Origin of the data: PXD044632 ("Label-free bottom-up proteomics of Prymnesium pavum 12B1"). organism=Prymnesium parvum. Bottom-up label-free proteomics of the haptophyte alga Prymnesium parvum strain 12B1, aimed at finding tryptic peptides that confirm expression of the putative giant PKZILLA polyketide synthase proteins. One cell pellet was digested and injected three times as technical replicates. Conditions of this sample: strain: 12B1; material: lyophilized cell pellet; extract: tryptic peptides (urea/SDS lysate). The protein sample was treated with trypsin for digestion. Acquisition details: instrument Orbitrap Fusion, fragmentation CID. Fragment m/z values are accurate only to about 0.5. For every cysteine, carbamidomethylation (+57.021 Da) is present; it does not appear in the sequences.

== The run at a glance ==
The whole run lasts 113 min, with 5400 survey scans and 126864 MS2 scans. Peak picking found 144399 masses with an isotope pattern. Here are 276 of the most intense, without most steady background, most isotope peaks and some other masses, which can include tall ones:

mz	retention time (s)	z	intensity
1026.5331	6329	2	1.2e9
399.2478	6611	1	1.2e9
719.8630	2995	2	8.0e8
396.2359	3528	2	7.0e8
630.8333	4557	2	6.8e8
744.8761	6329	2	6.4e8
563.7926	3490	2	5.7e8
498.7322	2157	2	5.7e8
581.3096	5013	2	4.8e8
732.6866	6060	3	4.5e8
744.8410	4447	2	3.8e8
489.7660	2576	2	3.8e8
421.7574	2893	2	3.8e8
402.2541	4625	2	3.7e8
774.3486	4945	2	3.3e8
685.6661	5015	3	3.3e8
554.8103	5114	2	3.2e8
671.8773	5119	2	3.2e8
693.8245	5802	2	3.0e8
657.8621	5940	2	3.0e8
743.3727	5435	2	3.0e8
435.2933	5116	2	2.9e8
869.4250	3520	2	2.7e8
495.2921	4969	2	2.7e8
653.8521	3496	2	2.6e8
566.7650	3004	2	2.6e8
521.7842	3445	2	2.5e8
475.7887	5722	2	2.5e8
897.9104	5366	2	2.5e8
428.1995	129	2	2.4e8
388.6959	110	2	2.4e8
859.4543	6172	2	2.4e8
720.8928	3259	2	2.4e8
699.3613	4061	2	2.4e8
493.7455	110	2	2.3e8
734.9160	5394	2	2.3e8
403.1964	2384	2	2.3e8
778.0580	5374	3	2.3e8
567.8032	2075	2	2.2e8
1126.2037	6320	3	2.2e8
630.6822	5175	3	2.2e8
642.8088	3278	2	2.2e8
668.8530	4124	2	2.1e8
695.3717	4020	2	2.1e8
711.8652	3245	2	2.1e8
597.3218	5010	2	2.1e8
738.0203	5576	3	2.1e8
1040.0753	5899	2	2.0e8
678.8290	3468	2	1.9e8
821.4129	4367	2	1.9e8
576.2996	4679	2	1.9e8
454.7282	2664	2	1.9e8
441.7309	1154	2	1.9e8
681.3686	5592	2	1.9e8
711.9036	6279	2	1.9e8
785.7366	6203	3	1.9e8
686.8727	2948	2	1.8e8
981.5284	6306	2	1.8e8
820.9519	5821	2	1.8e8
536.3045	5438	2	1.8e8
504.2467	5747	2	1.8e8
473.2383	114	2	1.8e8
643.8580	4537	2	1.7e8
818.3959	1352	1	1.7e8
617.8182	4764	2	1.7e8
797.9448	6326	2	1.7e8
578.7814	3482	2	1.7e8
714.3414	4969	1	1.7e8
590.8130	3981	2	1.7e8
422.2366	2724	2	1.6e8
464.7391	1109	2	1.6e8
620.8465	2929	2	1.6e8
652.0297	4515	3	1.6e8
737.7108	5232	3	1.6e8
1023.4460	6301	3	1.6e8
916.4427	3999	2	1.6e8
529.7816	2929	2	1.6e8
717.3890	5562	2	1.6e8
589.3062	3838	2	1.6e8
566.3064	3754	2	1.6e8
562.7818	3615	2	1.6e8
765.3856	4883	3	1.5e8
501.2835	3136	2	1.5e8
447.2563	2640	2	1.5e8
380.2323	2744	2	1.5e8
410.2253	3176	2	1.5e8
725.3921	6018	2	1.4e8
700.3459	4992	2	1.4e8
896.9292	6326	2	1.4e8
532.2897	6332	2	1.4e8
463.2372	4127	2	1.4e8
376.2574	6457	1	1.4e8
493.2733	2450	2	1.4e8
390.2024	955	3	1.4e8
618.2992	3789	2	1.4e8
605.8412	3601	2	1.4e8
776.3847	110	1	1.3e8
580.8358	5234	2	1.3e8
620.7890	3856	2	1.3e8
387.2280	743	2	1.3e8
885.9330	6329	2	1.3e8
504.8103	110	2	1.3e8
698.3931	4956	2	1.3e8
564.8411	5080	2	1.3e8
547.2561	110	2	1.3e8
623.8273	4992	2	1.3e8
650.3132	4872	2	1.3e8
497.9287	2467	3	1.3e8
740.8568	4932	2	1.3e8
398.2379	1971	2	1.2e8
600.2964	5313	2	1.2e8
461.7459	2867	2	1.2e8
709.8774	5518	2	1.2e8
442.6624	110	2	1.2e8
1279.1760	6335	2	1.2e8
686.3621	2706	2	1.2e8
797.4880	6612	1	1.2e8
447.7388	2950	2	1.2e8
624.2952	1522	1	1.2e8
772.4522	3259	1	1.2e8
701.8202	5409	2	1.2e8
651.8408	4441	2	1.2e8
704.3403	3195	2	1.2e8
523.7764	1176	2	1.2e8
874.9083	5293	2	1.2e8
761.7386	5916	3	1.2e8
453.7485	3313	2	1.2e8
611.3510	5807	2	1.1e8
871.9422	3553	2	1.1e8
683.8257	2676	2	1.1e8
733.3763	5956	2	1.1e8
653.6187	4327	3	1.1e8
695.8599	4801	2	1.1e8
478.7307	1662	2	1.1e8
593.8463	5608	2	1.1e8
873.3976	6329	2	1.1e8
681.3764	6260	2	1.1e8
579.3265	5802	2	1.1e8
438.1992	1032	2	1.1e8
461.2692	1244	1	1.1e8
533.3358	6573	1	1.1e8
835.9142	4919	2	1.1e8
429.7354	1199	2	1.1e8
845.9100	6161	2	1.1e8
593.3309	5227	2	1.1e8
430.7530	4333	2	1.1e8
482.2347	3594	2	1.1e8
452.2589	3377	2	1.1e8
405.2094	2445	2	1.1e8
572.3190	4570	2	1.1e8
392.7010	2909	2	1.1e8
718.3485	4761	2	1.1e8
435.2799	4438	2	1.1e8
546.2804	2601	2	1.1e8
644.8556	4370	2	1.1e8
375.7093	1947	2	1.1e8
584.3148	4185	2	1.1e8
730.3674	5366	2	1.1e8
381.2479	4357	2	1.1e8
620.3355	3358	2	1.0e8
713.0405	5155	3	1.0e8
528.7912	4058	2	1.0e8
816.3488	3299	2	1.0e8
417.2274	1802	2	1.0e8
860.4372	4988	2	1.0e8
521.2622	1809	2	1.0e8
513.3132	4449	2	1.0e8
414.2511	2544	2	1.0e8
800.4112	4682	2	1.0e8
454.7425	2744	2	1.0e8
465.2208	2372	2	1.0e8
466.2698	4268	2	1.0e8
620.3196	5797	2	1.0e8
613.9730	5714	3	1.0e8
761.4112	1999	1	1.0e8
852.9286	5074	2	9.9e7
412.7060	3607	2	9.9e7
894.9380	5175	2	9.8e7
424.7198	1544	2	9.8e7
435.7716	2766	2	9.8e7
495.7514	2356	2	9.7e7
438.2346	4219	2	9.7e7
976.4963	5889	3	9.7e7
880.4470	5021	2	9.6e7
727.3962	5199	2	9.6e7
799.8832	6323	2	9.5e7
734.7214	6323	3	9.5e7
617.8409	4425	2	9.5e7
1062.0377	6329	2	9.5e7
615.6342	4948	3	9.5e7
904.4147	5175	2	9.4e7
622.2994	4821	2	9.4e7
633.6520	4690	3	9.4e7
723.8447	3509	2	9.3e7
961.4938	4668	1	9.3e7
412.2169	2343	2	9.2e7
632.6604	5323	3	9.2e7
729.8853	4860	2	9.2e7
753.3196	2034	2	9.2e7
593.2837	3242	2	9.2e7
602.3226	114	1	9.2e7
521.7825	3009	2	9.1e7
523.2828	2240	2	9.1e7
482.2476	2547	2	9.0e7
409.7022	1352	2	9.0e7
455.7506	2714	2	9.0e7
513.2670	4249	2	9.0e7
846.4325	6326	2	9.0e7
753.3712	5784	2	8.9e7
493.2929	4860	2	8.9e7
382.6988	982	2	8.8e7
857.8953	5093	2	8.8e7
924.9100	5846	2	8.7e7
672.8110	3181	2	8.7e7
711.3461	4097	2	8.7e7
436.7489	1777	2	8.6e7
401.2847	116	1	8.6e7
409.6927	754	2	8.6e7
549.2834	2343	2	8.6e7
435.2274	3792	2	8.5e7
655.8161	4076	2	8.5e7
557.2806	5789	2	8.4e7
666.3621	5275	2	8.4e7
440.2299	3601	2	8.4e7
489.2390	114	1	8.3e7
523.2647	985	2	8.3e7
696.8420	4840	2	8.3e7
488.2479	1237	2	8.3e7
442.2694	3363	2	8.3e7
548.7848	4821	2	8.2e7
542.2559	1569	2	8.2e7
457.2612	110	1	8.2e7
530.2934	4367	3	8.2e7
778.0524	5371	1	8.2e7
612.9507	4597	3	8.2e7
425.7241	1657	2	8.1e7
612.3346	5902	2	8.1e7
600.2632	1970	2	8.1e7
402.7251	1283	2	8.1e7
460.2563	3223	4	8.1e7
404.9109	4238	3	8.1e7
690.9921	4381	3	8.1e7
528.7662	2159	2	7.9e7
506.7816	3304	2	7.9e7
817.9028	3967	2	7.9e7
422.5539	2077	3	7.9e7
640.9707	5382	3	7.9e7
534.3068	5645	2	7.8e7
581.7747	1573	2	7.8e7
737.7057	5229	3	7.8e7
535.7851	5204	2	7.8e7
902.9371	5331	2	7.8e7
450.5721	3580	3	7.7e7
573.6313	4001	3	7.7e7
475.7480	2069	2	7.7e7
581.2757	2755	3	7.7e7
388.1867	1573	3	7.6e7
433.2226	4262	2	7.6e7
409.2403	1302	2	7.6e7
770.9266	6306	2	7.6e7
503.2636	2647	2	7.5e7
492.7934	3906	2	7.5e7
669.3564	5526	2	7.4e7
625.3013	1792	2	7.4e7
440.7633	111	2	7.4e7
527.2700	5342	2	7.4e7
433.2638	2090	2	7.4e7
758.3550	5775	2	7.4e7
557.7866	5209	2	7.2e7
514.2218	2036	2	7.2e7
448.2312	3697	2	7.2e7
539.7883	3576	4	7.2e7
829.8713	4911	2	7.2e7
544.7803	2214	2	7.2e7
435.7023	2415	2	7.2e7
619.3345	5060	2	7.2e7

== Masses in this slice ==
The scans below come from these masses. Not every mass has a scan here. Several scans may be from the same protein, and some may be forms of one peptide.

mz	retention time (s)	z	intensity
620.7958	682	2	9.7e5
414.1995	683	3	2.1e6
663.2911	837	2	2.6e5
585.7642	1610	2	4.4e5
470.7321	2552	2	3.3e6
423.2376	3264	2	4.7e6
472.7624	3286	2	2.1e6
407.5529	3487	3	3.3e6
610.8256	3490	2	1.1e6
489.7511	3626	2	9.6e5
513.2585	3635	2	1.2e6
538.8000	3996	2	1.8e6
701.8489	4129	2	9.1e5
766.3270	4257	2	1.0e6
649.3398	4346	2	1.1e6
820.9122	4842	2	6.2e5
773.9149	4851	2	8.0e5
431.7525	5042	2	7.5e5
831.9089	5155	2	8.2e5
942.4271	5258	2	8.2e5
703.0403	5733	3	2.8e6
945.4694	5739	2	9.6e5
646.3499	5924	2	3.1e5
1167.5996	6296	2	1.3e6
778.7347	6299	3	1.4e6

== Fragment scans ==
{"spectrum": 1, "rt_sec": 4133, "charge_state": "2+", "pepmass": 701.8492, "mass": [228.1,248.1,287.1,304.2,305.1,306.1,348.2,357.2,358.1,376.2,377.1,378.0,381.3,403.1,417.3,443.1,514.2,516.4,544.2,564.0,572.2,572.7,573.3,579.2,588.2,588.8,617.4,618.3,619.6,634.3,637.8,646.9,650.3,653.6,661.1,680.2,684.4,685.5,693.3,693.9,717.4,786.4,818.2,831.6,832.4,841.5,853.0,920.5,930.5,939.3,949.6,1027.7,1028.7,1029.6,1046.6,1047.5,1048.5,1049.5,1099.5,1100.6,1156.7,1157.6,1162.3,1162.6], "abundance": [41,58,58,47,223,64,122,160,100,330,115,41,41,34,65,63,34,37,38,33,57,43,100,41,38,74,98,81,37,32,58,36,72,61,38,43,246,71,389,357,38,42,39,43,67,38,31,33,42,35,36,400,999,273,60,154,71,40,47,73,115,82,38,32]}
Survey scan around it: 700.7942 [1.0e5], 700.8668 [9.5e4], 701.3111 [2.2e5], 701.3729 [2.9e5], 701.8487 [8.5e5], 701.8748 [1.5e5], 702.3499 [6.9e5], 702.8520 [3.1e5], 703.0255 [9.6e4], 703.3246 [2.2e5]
Peak annotations:
  304.2 y2
  417.3 y3
  516.4 y4
  617.4 y5
  930.5 y8
  1027.7 y9
  248.1 b2
  305.1 b3
  376.2 b4
  572.2 b6
  786.4 b8
  1099.5 b11
  348.2 a4
  693.3 p-H2O^2
  377.1 b4 M+1
Best hit: CSGAPVDVTVIER (confidence 0.99)

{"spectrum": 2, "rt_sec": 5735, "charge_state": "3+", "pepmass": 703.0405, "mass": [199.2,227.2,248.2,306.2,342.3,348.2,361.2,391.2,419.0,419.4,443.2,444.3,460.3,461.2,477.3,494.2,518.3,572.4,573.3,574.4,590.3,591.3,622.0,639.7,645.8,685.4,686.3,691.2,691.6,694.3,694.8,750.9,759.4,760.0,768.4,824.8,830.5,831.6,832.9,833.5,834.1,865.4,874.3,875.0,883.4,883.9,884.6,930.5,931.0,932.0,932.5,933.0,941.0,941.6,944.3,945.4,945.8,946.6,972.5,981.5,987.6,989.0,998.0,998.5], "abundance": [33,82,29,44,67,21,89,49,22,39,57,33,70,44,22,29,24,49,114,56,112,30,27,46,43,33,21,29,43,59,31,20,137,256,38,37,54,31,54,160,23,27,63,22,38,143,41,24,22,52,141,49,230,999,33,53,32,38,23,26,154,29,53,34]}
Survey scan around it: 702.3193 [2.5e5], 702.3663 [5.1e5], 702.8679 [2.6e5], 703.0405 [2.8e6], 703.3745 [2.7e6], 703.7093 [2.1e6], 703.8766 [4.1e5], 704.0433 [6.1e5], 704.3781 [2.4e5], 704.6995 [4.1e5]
Peak annotations:
  248.2 y2
  361.2 y3
  460.3 y4
  830.5 y7
  945.4 y8
  832.9 y14^2
  883.9 y15^2
  941.0 y16^2
  227.2 b2
  342.3 b3
  590.3 b5
  930.5 b16^2
  199.2 a2
  591.3 b5 M+1
  831.6 y7 M+1
Best hit: LLDTFIDKSEDQELVLTK (confidence 0.99)

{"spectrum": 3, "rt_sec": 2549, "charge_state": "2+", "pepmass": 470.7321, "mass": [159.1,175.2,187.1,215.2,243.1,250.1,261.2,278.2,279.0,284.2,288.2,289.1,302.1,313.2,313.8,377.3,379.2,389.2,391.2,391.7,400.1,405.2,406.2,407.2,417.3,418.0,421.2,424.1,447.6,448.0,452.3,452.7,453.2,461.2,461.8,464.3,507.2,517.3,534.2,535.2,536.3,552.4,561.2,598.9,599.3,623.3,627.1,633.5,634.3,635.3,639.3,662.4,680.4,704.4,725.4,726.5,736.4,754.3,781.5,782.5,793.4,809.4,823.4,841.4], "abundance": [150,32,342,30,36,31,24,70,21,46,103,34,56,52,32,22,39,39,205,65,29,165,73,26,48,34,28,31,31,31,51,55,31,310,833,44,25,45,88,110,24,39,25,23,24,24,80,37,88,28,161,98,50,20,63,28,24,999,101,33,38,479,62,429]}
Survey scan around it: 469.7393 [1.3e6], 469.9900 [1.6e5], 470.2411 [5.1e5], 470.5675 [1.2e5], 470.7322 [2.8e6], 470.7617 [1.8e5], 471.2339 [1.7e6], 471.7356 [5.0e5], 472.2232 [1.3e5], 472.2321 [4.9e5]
Peak annotations:
  261.2 y2
  552.4 y4
  639.3 y5
  754.3 y6
  841.4 y7
  187.1 b2
  302.1 b3
  389.2 b4
  517.3 b5
  680.4 b6
  809.4 b7
  405.2 b7^2
  243.1 y2-H2O
  534.2 y4-H2O
  535.2 y4-NH3
  736.4 y6-H2O
  823.4 y7-H2O
  284.2 b3-H2O
  662.4 b6-H2O
  159.1 a2
  461.8 p-H2O^2
  536.3 y4-NH3 M+1
Best hit: VSDSKYEI (confidence 0.99)

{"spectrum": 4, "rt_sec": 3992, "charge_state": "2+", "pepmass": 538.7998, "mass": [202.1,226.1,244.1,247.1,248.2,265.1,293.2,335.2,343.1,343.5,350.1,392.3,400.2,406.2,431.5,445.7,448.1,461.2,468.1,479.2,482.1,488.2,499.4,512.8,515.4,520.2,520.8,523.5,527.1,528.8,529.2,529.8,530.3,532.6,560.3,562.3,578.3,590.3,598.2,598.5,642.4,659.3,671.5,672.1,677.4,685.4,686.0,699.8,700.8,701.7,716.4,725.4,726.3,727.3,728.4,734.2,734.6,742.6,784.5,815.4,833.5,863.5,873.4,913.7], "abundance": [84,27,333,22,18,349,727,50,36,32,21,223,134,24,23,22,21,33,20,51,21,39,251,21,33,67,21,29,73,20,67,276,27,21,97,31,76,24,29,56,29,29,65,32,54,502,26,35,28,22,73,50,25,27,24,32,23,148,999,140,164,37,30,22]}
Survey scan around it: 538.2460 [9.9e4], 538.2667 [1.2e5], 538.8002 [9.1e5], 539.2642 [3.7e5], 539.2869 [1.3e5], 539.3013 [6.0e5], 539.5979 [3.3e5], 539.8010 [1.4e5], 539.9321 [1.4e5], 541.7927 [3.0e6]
Peak annotations:
  244.1 y2
  400.2 y4
  499.4 y5
  685.4 y7
  784.5 y8
  293.2 b2
  392.3 b3
  479.2 b4
  578.3 b5
  677.4 b6
  833.5 b8
  226.1 y2-H2O
  461.2 b4-H2O
  560.3 b5-H2O
  659.3 b6-H2O
  716.4 b7-H2O
  815.4 b8-H2O
  265.1 a2
  529.8 p-H2O^2
Best hit: YEVSVVGVPK (confidence 0.99)

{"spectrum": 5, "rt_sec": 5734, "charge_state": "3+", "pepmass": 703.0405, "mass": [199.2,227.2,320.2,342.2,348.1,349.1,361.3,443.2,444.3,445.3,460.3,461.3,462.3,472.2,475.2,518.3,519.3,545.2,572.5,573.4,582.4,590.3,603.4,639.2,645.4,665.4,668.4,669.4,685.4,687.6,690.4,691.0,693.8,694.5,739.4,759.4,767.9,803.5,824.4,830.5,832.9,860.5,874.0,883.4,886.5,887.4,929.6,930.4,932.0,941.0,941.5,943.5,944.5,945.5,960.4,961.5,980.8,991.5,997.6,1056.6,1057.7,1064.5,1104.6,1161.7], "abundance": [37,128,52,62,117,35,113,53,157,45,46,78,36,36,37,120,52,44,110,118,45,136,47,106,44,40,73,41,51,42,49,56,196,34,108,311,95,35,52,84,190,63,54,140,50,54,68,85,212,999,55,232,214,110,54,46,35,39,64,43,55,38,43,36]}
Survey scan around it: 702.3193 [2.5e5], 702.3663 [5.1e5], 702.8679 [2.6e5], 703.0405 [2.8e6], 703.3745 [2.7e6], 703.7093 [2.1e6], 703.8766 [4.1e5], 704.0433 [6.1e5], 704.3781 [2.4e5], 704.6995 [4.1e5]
The same precursor as scan 2 and at about the same time. Shared peaks include that scan's b5, b16^2, y3, y4, y7, y8, y14^2 and y16^2.
Peak annotations:
  361.3 y3
  460.3 y4
  573.4 y5
  830.5 y7
  945.5 y8
  1161.7 y10
  645.4 y11^2
  759.4 y13^2
  832.9 y14^2
  883.4 y15^2
  941.0 y16^2
  997.6 y17^2
  227.2 b2
  342.2 b3
  443.2 b4
  590.3 b5
  639.2 b11^2
  767.9 b13^2
  874.0 b15^2
  930.4 b16^2
  1056.6 y9-H2O
  572.5 y10-H2O^2
  693.8 y12-H2O^2
  932.0 y16-H2O^2
  199.2 a2
Best hit: LLDTFIDKSEDQELVLTK (confidence 0.99)

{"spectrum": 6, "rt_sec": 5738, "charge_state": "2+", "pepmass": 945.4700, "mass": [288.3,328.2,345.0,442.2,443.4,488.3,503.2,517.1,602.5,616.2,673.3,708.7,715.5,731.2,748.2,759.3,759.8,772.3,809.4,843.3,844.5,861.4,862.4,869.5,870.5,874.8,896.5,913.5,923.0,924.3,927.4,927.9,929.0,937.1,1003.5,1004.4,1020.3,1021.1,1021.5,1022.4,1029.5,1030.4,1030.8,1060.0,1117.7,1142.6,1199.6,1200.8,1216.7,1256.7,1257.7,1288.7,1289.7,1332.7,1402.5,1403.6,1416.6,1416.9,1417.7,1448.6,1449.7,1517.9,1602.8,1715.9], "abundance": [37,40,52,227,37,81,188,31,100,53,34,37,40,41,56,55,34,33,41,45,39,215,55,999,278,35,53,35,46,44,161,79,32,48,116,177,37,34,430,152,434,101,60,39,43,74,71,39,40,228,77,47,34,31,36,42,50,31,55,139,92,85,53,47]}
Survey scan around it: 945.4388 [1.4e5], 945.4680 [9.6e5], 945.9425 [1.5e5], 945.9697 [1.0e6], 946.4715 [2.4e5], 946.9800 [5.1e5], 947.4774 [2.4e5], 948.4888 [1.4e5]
Peak annotations:
  288.3 y2
  488.3 y4
  602.5 y5
  715.5 y6
  869.5 y8
  1029.5 y9
  1142.6 y10
  1199.6 y11
  1256.7 y12
  1416.6 y13
  1517.9 y14
  759.3 y14^2
  748.2 b8
  861.4 b9
  1021.5 b10
  1288.7 b13
  1402.5 b14
  1602.8 b16
  1715.9 b17
  616.2 b6-H2O
  673.3 b7-H2O
  843.3 b9-H2O
  1003.5 b10-H2O
  1004.4 b10-NH3
  862.4 b9 M+1
  870.5 y8 M+1
  1022.4 b10 M+1
  1030.4 y9 M+1
  1257.7 y12 M+1
  1289.7 b13 M+1
Best hit: AAMVTCGGLCPGLNSIIR (confidence 0.99)

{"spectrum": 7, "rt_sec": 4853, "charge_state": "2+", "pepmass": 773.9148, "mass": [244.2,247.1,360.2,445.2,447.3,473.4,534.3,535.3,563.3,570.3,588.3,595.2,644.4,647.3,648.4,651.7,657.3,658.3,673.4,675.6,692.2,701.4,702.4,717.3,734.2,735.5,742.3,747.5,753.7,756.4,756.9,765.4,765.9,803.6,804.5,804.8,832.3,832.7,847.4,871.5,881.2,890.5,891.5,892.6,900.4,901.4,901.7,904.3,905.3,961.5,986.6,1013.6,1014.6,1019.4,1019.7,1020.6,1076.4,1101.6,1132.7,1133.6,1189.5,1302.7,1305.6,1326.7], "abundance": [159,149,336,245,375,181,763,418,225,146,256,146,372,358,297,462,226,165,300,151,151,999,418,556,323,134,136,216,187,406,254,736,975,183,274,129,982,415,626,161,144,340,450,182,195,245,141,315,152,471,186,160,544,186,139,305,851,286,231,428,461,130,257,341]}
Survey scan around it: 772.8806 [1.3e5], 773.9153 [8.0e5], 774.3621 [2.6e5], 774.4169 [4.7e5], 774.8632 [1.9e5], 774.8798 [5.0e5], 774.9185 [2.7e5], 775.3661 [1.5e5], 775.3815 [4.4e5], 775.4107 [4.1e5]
Peak annotations:
  447.3 y4
  534.3 y5
  647.3 y6
  803.6 y8
  890.5 y9
  1019.4 y10
  1132.7 y11
  657.3 b6
  900.4 b9
  1013.6 b10
Best hit: VDSILESGVISAQTK (confidence 0.90)

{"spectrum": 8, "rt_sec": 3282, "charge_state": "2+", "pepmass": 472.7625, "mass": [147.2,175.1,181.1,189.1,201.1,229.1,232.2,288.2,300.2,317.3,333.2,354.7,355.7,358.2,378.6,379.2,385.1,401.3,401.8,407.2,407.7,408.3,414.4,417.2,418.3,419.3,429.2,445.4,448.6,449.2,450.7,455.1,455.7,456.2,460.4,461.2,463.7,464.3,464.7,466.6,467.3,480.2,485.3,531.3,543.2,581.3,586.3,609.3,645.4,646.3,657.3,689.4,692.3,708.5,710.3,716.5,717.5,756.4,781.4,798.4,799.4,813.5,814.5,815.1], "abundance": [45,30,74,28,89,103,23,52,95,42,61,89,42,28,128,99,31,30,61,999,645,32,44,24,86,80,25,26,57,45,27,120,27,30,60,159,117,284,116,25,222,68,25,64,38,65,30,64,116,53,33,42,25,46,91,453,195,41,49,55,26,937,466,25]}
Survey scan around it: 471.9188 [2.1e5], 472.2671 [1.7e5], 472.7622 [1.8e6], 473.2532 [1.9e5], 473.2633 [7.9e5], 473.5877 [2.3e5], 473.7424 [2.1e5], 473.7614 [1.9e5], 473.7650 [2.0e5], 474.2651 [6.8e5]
Peak annotations:
  147.2 y1
  317.3 y3
  418.3 y4
  531.3 y5
  645.4 y6
  716.5 y7
  813.5 y8
  407.2 y8^2
  229.1 b2
  300.2 b3
  798.4 b8
  401.3 y4-NH3
  781.4 b8-NH3
  201.1 a2
  463.7 p-H2O^2
  646.3 y6 M+1
  717.5 y7 M+1
  799.4 b8 M+1
  814.5 y8 M+1
Best hit: MPANLTGIK (confidence 0.99)

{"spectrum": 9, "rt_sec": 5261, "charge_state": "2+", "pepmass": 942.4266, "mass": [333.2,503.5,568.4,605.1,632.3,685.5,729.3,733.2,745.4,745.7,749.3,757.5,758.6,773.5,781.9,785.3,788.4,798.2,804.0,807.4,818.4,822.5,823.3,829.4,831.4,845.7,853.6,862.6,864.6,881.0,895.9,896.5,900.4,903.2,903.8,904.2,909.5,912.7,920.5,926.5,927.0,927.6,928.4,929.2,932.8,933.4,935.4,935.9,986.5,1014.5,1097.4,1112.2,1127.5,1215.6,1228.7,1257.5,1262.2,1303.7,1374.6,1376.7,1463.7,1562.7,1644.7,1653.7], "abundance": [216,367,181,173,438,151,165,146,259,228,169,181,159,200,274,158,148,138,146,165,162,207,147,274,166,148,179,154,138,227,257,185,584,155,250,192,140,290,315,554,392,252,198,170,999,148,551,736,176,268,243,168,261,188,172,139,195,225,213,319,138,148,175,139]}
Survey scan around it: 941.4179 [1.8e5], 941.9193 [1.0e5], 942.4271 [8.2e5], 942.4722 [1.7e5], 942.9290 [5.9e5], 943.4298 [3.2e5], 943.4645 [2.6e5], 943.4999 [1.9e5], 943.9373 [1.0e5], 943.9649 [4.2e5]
Peak annotations: nothing assigned
Best hit: no confident match

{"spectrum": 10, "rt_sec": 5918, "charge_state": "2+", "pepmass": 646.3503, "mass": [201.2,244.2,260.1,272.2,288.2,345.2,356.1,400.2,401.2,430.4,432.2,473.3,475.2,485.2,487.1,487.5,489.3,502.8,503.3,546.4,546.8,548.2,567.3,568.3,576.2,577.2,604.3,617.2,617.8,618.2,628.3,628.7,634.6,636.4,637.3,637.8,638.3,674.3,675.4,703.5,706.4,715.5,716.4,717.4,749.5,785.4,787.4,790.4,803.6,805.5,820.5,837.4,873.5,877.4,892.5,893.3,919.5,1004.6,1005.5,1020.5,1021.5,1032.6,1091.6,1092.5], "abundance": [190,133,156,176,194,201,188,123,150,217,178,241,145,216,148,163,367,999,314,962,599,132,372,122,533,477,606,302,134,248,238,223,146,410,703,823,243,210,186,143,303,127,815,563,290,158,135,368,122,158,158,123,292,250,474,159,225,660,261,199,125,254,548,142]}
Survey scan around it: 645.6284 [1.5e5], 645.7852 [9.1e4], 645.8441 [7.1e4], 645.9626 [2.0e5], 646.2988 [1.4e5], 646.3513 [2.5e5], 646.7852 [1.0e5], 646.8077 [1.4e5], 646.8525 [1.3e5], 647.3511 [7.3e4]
Peak annotations:
  432.2 y4
  489.3 y5
  636.4 y6
  749.5 y7
  820.5 y8
  1004.6 y10
  502.8 y10^2
  1091.6 y11
  546.4 y11^2
  201.2 b2
  288.2 b3
  803.6 b8
  244.2 y2-H2O
  785.4 b8-H2O
  637.8 p-H2O^2
  1005.5 y10 M+1
  1092.5 y11 M+1
Best hit: SISPSALFGGLSR (confidence 0.99)

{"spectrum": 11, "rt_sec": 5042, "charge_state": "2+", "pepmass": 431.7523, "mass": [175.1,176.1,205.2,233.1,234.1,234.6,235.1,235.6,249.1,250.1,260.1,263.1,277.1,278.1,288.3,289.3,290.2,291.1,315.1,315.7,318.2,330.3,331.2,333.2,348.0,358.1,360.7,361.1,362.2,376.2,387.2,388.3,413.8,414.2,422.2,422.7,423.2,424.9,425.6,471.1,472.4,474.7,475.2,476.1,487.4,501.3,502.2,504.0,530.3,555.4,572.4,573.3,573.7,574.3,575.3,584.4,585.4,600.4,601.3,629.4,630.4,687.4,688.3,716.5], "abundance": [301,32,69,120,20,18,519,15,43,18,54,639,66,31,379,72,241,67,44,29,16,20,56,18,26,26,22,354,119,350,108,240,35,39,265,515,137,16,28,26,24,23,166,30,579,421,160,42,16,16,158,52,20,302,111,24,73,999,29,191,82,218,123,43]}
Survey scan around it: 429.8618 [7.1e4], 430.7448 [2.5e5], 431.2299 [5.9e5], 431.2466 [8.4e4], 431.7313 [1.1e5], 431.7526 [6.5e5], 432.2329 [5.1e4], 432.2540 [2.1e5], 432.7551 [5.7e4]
Peak annotations:
  260.1 y2
  388.3 y3
  487.4 y4
  600.4 y5
  263.1 b2
  376.2 b3
  475.2 b4
  716.5 b6
  358.1 b3-H2O
  235.1 a2
  422.7 p-H2O^2
  476.1 b4 M+1
  601.3 y5 M+1
Best hit: DFLVQLK (confidence 0.98)

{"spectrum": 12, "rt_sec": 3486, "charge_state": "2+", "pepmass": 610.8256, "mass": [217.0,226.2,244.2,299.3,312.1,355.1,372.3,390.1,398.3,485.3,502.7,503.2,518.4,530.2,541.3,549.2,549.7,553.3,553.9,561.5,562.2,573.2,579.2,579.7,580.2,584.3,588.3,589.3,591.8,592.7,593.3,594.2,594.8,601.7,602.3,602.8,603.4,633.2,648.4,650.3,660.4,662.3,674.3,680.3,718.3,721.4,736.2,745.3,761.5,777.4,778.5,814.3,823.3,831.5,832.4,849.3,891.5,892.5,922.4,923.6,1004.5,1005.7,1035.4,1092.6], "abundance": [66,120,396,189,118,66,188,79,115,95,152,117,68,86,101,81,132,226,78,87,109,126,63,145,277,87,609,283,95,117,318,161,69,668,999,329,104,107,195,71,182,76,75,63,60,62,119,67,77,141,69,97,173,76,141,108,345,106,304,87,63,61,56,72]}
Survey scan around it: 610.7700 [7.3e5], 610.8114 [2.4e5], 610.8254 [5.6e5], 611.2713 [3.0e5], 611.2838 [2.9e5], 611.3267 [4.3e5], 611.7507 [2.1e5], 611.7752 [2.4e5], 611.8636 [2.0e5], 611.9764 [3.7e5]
Peak annotations:
  244.2 y2
  372.3 y3
  485.3 y4
  648.4 y5
  777.4 y6
  891.5 y7
  1004.5 y8
  502.7 y8^2
  553.3 y9^2
  217.0 b2
  573.2 b5
  736.2 b6
  849.3 b7
  226.2 y2-H2O
  312.1 b3-H2O
  718.3 b6-H2O
  831.5 b7-H2O
  832.4 b7-NH3
  602.3 p-H2O^2
  778.5 y6 M+1
  892.5 y7 M+1
Best hit: DTLNEYLKPK (confidence 0.99)

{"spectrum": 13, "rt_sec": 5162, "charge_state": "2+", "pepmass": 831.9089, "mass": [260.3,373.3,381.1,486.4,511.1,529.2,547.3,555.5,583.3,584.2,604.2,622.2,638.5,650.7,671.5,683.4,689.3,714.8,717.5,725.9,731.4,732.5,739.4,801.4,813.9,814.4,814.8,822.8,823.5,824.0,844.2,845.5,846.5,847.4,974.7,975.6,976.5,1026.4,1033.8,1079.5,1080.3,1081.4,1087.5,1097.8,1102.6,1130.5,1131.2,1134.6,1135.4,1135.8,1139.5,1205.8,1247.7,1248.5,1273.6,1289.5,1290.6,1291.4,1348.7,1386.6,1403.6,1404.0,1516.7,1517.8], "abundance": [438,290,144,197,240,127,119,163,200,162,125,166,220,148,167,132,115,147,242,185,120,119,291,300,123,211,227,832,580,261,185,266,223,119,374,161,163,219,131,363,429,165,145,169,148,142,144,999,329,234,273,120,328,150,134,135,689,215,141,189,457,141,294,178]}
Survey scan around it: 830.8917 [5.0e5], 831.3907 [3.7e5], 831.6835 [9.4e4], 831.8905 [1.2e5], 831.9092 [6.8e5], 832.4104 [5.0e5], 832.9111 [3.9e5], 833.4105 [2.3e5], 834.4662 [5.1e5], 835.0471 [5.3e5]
Peak annotations:
  260.3 y2
  373.3 y3
  486.4 y4
  731.4 y6
  845.5 y7
  974.7 y8
  1134.6 y9
  1247.7 y10
  1348.7 y11
  739.4 y12^2
  529.2 b5
  689.3 b6
  1290.6 b11
  1403.6 b12
  1516.7 b13
  1273.6 b11-NH3
  1386.6 b12-NH3
  822.8 p-H2O^2
  975.6 y8 M+1
  1248.5 y10 M+1
  1517.8 b13 M+1
Best hit: ANETLCENNMLILK (confidence 0.99)

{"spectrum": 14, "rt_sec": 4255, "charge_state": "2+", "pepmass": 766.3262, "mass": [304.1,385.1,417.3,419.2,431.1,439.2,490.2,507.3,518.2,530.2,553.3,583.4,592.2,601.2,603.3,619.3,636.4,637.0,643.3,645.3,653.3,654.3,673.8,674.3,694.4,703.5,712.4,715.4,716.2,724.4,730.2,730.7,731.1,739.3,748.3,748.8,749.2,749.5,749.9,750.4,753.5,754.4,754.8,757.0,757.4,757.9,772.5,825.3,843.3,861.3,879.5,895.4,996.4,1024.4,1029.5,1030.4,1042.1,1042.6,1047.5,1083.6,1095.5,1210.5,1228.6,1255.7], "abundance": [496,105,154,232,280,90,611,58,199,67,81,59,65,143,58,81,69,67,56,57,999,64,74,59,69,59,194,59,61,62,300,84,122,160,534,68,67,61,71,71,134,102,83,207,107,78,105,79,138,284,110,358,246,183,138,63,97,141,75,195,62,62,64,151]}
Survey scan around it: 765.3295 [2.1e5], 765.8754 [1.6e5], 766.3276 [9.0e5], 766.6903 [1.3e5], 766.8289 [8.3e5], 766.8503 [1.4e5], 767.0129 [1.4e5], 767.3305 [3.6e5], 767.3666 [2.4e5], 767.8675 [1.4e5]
Peak annotations:
  304.1 y2
  419.2 y3
  490.2 y4
  653.3 y5
  895.4 y7
  996.4 y8
  1083.6 y9
  1255.7 y11
  879.5 b8
  1042.6 b9
  1228.6 b11
  636.4 y5-NH3
  431.1 b4-H2O
  518.2 b5-H2O
  619.3 b6-H2O
  748.3 b7-H2O
  861.3 b8-H2O
  1024.4 b9-H2O
  1095.5 b10-H2O
  1210.5 b11-H2O
  757.4 p-H2O^2
  654.3 y5 M+1
Best hit: EFGDSTELYADER (confidence 0.99)

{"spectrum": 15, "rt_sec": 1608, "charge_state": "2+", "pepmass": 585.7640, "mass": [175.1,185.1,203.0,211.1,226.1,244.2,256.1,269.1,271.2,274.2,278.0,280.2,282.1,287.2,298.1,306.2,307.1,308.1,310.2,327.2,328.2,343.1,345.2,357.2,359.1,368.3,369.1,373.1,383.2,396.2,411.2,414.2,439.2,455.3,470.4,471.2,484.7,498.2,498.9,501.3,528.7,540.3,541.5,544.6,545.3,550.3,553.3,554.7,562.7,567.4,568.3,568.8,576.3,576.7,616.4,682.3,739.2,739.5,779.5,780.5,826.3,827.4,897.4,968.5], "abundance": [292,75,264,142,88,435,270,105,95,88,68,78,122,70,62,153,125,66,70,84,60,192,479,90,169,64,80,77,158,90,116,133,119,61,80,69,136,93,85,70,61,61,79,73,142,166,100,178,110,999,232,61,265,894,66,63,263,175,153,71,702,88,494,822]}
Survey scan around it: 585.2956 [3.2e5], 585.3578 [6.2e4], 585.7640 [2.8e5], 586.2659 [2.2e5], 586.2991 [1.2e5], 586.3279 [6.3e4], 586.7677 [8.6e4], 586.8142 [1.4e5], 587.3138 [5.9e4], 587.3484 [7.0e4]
Peak annotations:
  567.4 y5
  682.3 y6
  739.2 y7
  826.3 y8
  897.4 y9
  968.5 y10
  484.7 y10^2
  203.0 b2
  274.2 b3
  345.2 b4
  287.2 y3-H2O
  550.3 y5-NH3
  185.1 b2-H2O
  256.1 b3-H2O
  327.2 b4-H2O
  414.2 b5-H2O
  175.1 a2
  576.7 p-H2O^2
  568.3 y5 M+1
  827.4 y8 M+1
Best hit: TTAASGDFDTGK (confidence 0.99)

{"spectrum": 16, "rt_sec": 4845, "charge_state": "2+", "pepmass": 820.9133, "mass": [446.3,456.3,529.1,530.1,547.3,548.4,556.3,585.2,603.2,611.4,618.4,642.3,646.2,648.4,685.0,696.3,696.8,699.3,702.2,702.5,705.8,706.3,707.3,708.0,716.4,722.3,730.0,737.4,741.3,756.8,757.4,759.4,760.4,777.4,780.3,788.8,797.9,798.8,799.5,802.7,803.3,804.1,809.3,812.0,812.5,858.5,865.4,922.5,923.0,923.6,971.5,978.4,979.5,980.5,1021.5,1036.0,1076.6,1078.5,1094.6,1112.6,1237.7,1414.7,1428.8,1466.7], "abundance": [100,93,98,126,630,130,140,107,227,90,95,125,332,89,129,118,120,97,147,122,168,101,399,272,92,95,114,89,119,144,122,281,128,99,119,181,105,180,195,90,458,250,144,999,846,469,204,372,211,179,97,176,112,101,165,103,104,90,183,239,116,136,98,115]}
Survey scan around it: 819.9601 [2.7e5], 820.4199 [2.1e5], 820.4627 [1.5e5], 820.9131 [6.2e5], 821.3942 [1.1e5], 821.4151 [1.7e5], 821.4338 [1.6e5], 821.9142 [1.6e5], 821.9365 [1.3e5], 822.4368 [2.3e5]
Peak annotations:
  446.3 y4
  547.3 y5
  646.2 y6
  759.4 y7
  922.5 y8
  1021.5 y9
  1237.7 y11
  1094.6 b9
  603.2 b5-NH3
  865.4 b7-NH3
  978.4 b8-NH3
  1076.6 b9-H2O
  812.0 p-H2O^2
  548.4 y5 M+1
  760.4 y7 M+1
  979.5 b8-NH3 M+1
Best hit: QQFSEVYLVTNANK (confidence 0.99)

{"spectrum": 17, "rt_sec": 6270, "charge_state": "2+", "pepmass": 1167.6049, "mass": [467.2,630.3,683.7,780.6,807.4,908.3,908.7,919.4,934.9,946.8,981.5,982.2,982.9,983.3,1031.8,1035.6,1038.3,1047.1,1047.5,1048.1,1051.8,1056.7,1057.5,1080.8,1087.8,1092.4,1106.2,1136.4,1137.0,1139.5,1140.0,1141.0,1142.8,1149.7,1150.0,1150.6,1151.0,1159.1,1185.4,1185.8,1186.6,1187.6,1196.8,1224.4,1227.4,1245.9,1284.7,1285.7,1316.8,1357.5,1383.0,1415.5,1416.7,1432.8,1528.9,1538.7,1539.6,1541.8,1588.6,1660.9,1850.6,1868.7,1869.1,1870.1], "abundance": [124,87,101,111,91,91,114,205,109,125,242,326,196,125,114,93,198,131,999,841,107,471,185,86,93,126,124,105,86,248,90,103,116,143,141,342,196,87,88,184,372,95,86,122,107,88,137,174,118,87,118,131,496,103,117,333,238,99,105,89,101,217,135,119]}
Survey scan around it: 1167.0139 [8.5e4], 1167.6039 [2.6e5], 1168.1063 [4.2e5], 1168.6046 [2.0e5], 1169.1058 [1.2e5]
Peak annotations:
  630.3 y6
  1056.7 y10
  1185.8 y11
  1284.7 y12
  1528.9 y14
  934.9 y18^2
  1047.5 y20^2
  467.2 b5
  919.4 b10
  1149.7 b12
  1057.5 y10 M+1
Best hit: AGIPQPNGAIMVEPTIDVADVAR (confidence 0.90)

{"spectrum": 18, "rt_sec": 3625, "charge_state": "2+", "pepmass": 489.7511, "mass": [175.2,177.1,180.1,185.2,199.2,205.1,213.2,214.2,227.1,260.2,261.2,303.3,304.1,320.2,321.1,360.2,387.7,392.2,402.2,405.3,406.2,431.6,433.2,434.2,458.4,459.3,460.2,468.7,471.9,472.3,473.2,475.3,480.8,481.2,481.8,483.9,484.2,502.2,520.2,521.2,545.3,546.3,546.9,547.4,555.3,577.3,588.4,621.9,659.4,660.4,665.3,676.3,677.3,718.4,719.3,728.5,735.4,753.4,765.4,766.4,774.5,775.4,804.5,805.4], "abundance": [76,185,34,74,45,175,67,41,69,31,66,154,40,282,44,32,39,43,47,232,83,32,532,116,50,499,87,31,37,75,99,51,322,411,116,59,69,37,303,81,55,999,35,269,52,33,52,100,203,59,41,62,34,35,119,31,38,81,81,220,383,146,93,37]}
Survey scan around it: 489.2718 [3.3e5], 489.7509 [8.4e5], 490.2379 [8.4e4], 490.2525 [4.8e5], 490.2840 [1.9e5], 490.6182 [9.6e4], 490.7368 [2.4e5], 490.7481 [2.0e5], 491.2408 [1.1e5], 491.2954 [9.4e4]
Peak annotations:
  175.2 y1
  303.3 y2
  402.2 y3
  459.3 y4
  546.3 y5
  659.4 y6
  774.5 y7
  205.1 b2
  320.2 b3
  433.2 b4
  520.2 b5
  577.3 b6
  676.3 b7
  804.5 b8
  502.2 b5-H2O
  177.1 a2
  405.3 a4
  481.2 p-H2O^2
  434.2 b4 M+1
  460.2 y4 M+1
  521.2 b5 M+1
  660.4 y6 M+1
  677.3 b7 M+1
  775.4 y7 M+1
  805.4 b8 M+1
Best hit: GFDISGVQR (confidence 0.99)

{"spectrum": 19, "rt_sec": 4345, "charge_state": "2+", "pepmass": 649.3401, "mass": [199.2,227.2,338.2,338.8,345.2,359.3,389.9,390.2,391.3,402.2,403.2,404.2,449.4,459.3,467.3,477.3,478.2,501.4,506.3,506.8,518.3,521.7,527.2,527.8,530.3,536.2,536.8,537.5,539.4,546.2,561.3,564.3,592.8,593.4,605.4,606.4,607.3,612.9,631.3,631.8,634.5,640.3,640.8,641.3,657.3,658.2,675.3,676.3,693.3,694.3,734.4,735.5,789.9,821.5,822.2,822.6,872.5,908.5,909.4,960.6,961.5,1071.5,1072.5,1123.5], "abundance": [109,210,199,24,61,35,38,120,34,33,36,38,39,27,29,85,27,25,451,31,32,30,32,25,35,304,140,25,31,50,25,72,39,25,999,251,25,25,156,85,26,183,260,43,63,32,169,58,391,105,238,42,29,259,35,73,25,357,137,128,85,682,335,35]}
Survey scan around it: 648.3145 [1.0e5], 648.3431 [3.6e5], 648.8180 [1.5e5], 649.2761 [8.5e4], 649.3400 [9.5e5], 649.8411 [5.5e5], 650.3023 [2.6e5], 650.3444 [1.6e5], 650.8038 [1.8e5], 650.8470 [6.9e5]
Peak annotations:
  338.2 y2
  605.4 y5
  734.4 y6
  821.5 y7
  908.5 y8
  1071.5 y9
  536.2 y9^2
  592.8 y10^2
  227.2 b2
  390.2 b3
  477.3 b4
  564.3 b5
  693.3 b6
  960.6 b9
  1123.5 b10
  459.3 b4-H2O
  546.2 b5-H2O
  675.3 b6-H2O
  199.2 a2
  449.4 a4
  640.3 p-H2O^2
  391.3 b3 M+1
  478.2 b4 M+1
  606.4 y5 M+1
  676.3 b6-H2O M+1
  694.3 b6 M+1
  735.5 y6 M+1
  909.4 y8 M+1
  961.5 b9 M+1
  1072.5 y9 M+1
Best hit: LLYSSEPGIYR (confidence 0.99)

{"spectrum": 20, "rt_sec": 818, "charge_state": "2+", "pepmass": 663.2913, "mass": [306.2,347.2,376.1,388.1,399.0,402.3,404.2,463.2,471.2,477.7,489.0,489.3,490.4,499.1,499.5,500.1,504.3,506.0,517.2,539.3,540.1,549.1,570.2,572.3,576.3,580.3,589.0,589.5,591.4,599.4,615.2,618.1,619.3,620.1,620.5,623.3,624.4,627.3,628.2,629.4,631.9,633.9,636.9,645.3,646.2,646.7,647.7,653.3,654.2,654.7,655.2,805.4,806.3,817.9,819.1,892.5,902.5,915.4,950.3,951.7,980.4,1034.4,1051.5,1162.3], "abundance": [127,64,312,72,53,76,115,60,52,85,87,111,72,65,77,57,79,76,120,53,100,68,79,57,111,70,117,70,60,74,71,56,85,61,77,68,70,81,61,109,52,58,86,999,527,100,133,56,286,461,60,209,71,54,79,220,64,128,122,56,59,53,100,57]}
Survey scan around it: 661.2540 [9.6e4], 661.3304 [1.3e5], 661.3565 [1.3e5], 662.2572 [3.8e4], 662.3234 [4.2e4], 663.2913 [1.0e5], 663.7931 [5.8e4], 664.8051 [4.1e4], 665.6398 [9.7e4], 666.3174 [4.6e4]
Peak annotations:
  376.1 y3
  489.3 y4
  576.3 y5
  805.4 y7
  892.5 y8
  591.4 y11^2
  347.2 b4
  950.3 b10
  1051.5 b11
  471.2 y4-H2O
  618.1 b7-H2O
  819.1 b9-H2O
  1034.4 b11-NH3
  1162.3 b12-NH3
  654.7 p-H2O^2
  806.3 y7 M+1
Best hit: GSDSSSDNSLTQK (confidence 0.99)

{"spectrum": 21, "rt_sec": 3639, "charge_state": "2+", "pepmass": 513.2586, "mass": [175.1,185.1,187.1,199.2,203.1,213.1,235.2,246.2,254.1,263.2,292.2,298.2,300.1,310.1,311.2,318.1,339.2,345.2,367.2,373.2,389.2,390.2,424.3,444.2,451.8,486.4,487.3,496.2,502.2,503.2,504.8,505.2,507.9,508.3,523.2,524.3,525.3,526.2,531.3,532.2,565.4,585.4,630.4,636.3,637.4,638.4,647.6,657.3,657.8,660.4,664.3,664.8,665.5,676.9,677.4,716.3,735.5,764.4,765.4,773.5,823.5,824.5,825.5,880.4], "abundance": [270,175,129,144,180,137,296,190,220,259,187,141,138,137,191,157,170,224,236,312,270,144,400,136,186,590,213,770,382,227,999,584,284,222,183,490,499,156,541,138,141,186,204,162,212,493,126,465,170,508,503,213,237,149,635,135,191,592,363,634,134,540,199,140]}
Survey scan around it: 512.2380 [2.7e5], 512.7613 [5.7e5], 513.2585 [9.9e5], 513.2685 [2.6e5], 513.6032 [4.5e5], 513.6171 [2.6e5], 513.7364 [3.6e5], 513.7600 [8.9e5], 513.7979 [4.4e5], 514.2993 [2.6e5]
Peak annotations:
  310.1 y2
  524.3 y4
  637.4 y5
  823.5 y7
  203.1 b2
  318.1 b3
  389.2 b4
  502.2 b5
  716.3 b7
  292.2 y2-H2O
  185.1 b2-H2O
  300.1 b3-H2O
  175.1 a2
Best hit: DSDAITLYK (confidence 0.98)

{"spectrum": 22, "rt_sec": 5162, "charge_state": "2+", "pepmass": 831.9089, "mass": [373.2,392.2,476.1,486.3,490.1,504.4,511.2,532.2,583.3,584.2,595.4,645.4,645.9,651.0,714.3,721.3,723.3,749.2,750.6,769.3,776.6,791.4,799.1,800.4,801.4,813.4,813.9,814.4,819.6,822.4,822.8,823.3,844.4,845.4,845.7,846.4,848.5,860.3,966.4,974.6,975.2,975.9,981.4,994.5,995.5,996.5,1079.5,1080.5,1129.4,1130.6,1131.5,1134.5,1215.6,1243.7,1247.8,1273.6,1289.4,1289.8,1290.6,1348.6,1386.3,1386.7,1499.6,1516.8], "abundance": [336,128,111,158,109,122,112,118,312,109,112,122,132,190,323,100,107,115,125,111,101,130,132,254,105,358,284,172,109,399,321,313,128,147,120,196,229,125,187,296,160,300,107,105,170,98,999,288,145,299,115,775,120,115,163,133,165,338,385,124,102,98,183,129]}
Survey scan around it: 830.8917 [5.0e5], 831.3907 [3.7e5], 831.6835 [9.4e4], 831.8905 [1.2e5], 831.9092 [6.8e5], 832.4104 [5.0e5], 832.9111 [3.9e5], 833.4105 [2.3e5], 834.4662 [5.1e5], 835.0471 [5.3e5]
Same precursor as scan 13 and at about the same time. Recurring here: that scan's b13, y3, y4, y7, y8, y9, y10 and y11.
Peak annotations:
  373.2 y3
  486.3 y4
  845.4 y7
  974.6 y8
  1134.5 y9
  1247.8 y10
  1348.6 y11
  1290.6 b11
  1516.8 b13
  511.2 b5-H2O
  800.4 b7-H2O
  1273.6 b11-NH3
  1386.7 b12-NH3
  822.8 p-H2O^2
  801.4 b7-H2O M+1
Best hit: ANETLCENNMLILK (confidence 0.99)

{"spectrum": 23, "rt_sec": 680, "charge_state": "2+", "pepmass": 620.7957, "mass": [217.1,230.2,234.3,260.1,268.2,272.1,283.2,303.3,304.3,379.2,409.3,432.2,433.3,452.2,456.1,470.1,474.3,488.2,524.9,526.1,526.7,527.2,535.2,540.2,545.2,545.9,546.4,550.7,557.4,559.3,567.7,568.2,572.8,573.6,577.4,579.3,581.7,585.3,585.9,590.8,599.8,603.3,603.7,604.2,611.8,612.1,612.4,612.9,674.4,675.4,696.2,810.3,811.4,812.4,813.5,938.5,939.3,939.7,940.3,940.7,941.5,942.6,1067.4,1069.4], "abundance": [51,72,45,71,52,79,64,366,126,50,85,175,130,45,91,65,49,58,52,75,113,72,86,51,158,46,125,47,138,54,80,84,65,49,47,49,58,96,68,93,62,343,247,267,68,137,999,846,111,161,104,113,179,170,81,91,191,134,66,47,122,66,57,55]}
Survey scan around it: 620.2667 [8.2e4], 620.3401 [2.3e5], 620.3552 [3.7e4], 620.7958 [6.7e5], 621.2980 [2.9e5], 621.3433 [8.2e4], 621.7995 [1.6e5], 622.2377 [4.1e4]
Peak annotations:
  303.3 y2
  432.2 y3
  545.2 y4
  674.4 y5
  811.4 y6
  585.3 y9^2
  696.2 b6
  938.5 b8
  283.2 b3-H2O
  612.1 p-H2O^2
Best hit: ATQEHEIEQR (confidence 0.99)

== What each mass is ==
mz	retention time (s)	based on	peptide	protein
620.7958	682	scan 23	ATQEHEIEQR	FAD-binding domain-containing protein (A0AB34J9Z0)
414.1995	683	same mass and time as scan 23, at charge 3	ATQEHEIEQR	FAD-binding domain-containing protein (A0AB34J9Z0)
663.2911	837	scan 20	GSDSSSDNSLTQK	Myosin motor domain-containing protein (A0AB34J321)
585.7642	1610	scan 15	TTAASGDFDTGK	Myosin motor domain-containing protein (A0AB34J321)
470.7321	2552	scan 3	VSDSKYEI	AP complex mu/sigma subunit domain-containing protein (A0AB34IP27)
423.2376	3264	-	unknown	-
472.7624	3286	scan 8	MPANLTGIK	Phosphofructokinase domain-containing protein (A0AB34K6H5)
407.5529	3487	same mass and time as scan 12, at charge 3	DTLNEYLKPK	Phosphofructokinase domain-containing protein (A0AB34K6H5)
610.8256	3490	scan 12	DTLNEYLKPK	Phosphofructokinase domain-containing protein (A0AB34K6H5)
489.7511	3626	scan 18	GFDISGVQR	GHMP kinase N-terminal domain-containing protein (A0AB34KCB5)
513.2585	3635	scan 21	DSDAITLYK	Importin N-terminal domain-containing protein (A0AB34IY86)
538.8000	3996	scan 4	YEVSVVGVPK	Phosphofructokinase domain-containing protein (A0AB34K6H5)
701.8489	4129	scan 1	CSGAPVDVTVIER	FAD-binding domain-containing protein (A0AB34J9Z0)
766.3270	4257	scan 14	EFGDSTELYADER	Importin N-terminal domain-containing protein (A0AB34IY86)
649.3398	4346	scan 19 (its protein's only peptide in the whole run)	LLYSSEPGIYR	Plastid lipid-associated protein/fibrillin conserved domain-containing protein (A0AB34J3F1) (rests on one peptide)
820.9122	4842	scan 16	QQFSEVYLVTNANK	GHMP kinase N-terminal domain-containing protein (A0AB34KCB5)
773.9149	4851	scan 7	VDSILESGVISAQTK	Importin N-terminal domain-containing protein (A0AB34IY86)
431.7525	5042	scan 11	DFLVQLK	Importin N-terminal domain-containing protein (A0AB34IY86)
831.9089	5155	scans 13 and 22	ANETLCENNMLILK	Importin N-terminal domain-containing protein (A0AB34IY86)
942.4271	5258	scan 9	unknown	-
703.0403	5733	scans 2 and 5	LLDTFIDKSEDQELVLTK	Importin N-terminal domain-containing protein (A0AB34IY86)
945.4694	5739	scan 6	AAMVTCGGLCPGLNSIIR	Phosphofructokinase domain-containing protein (A0AB34K6H5)
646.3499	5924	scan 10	SISPSALFGGLSR	Myosin motor domain-containing protein (A0AB34J321)
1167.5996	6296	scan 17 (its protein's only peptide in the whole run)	AGIPQPNGAIMVEPTIDVADVAR	3-oxoacyl-ACP reductase (A0AB34JDA2) (rests on one peptide)
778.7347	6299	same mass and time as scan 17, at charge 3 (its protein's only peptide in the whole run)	AGIPQPNGAIMVEPTIDVADVAR	3-oxoacyl-ACP reductase (A0AB34JDA2) (rests on one peptide)

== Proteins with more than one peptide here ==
- Scans 1 and 23: 2 peptides of FAD-binding domain-containing protein (AB1Y20_002282, A0AB34J9Z0). These scans cover residues 155-167 and 412-421 of its 624 residues.
- Scans 2, 5, 7, 11, 13, 14, 21 and 22: 6 peptides of Importin N-terminal domain-containing protein (AB1Y20_007671, A0AB34IY86). These scans cover residues 60-74, 159-172, 470-478, 785-802 and 1044-1063 of its 1097 residues.
- Scans 4, 6, 8 and 12: 4 peptides of Phosphofructokinase domain-containing protein (AB1Y20_001010, A0AB34K6H5). These scans cover residues 230-247, 347-356, 485-494 and 578-586 of its 590 residues.
- Scans 10, 15 and 20: 3 peptides of Myosin motor domain-containing protein (AB1Y20_005884, A0AB34J321). These scans cover residues 182-194, 856-867 and 1524-1536 of its 1549 residues.
- Scans 16 and 18: 2 peptides of GHMP kinase N-terminal domain-containing protein (AB1Y20_001671, A0AB34KCB5). These scans cover residues 59-72 and 134-142 of its 619 residues.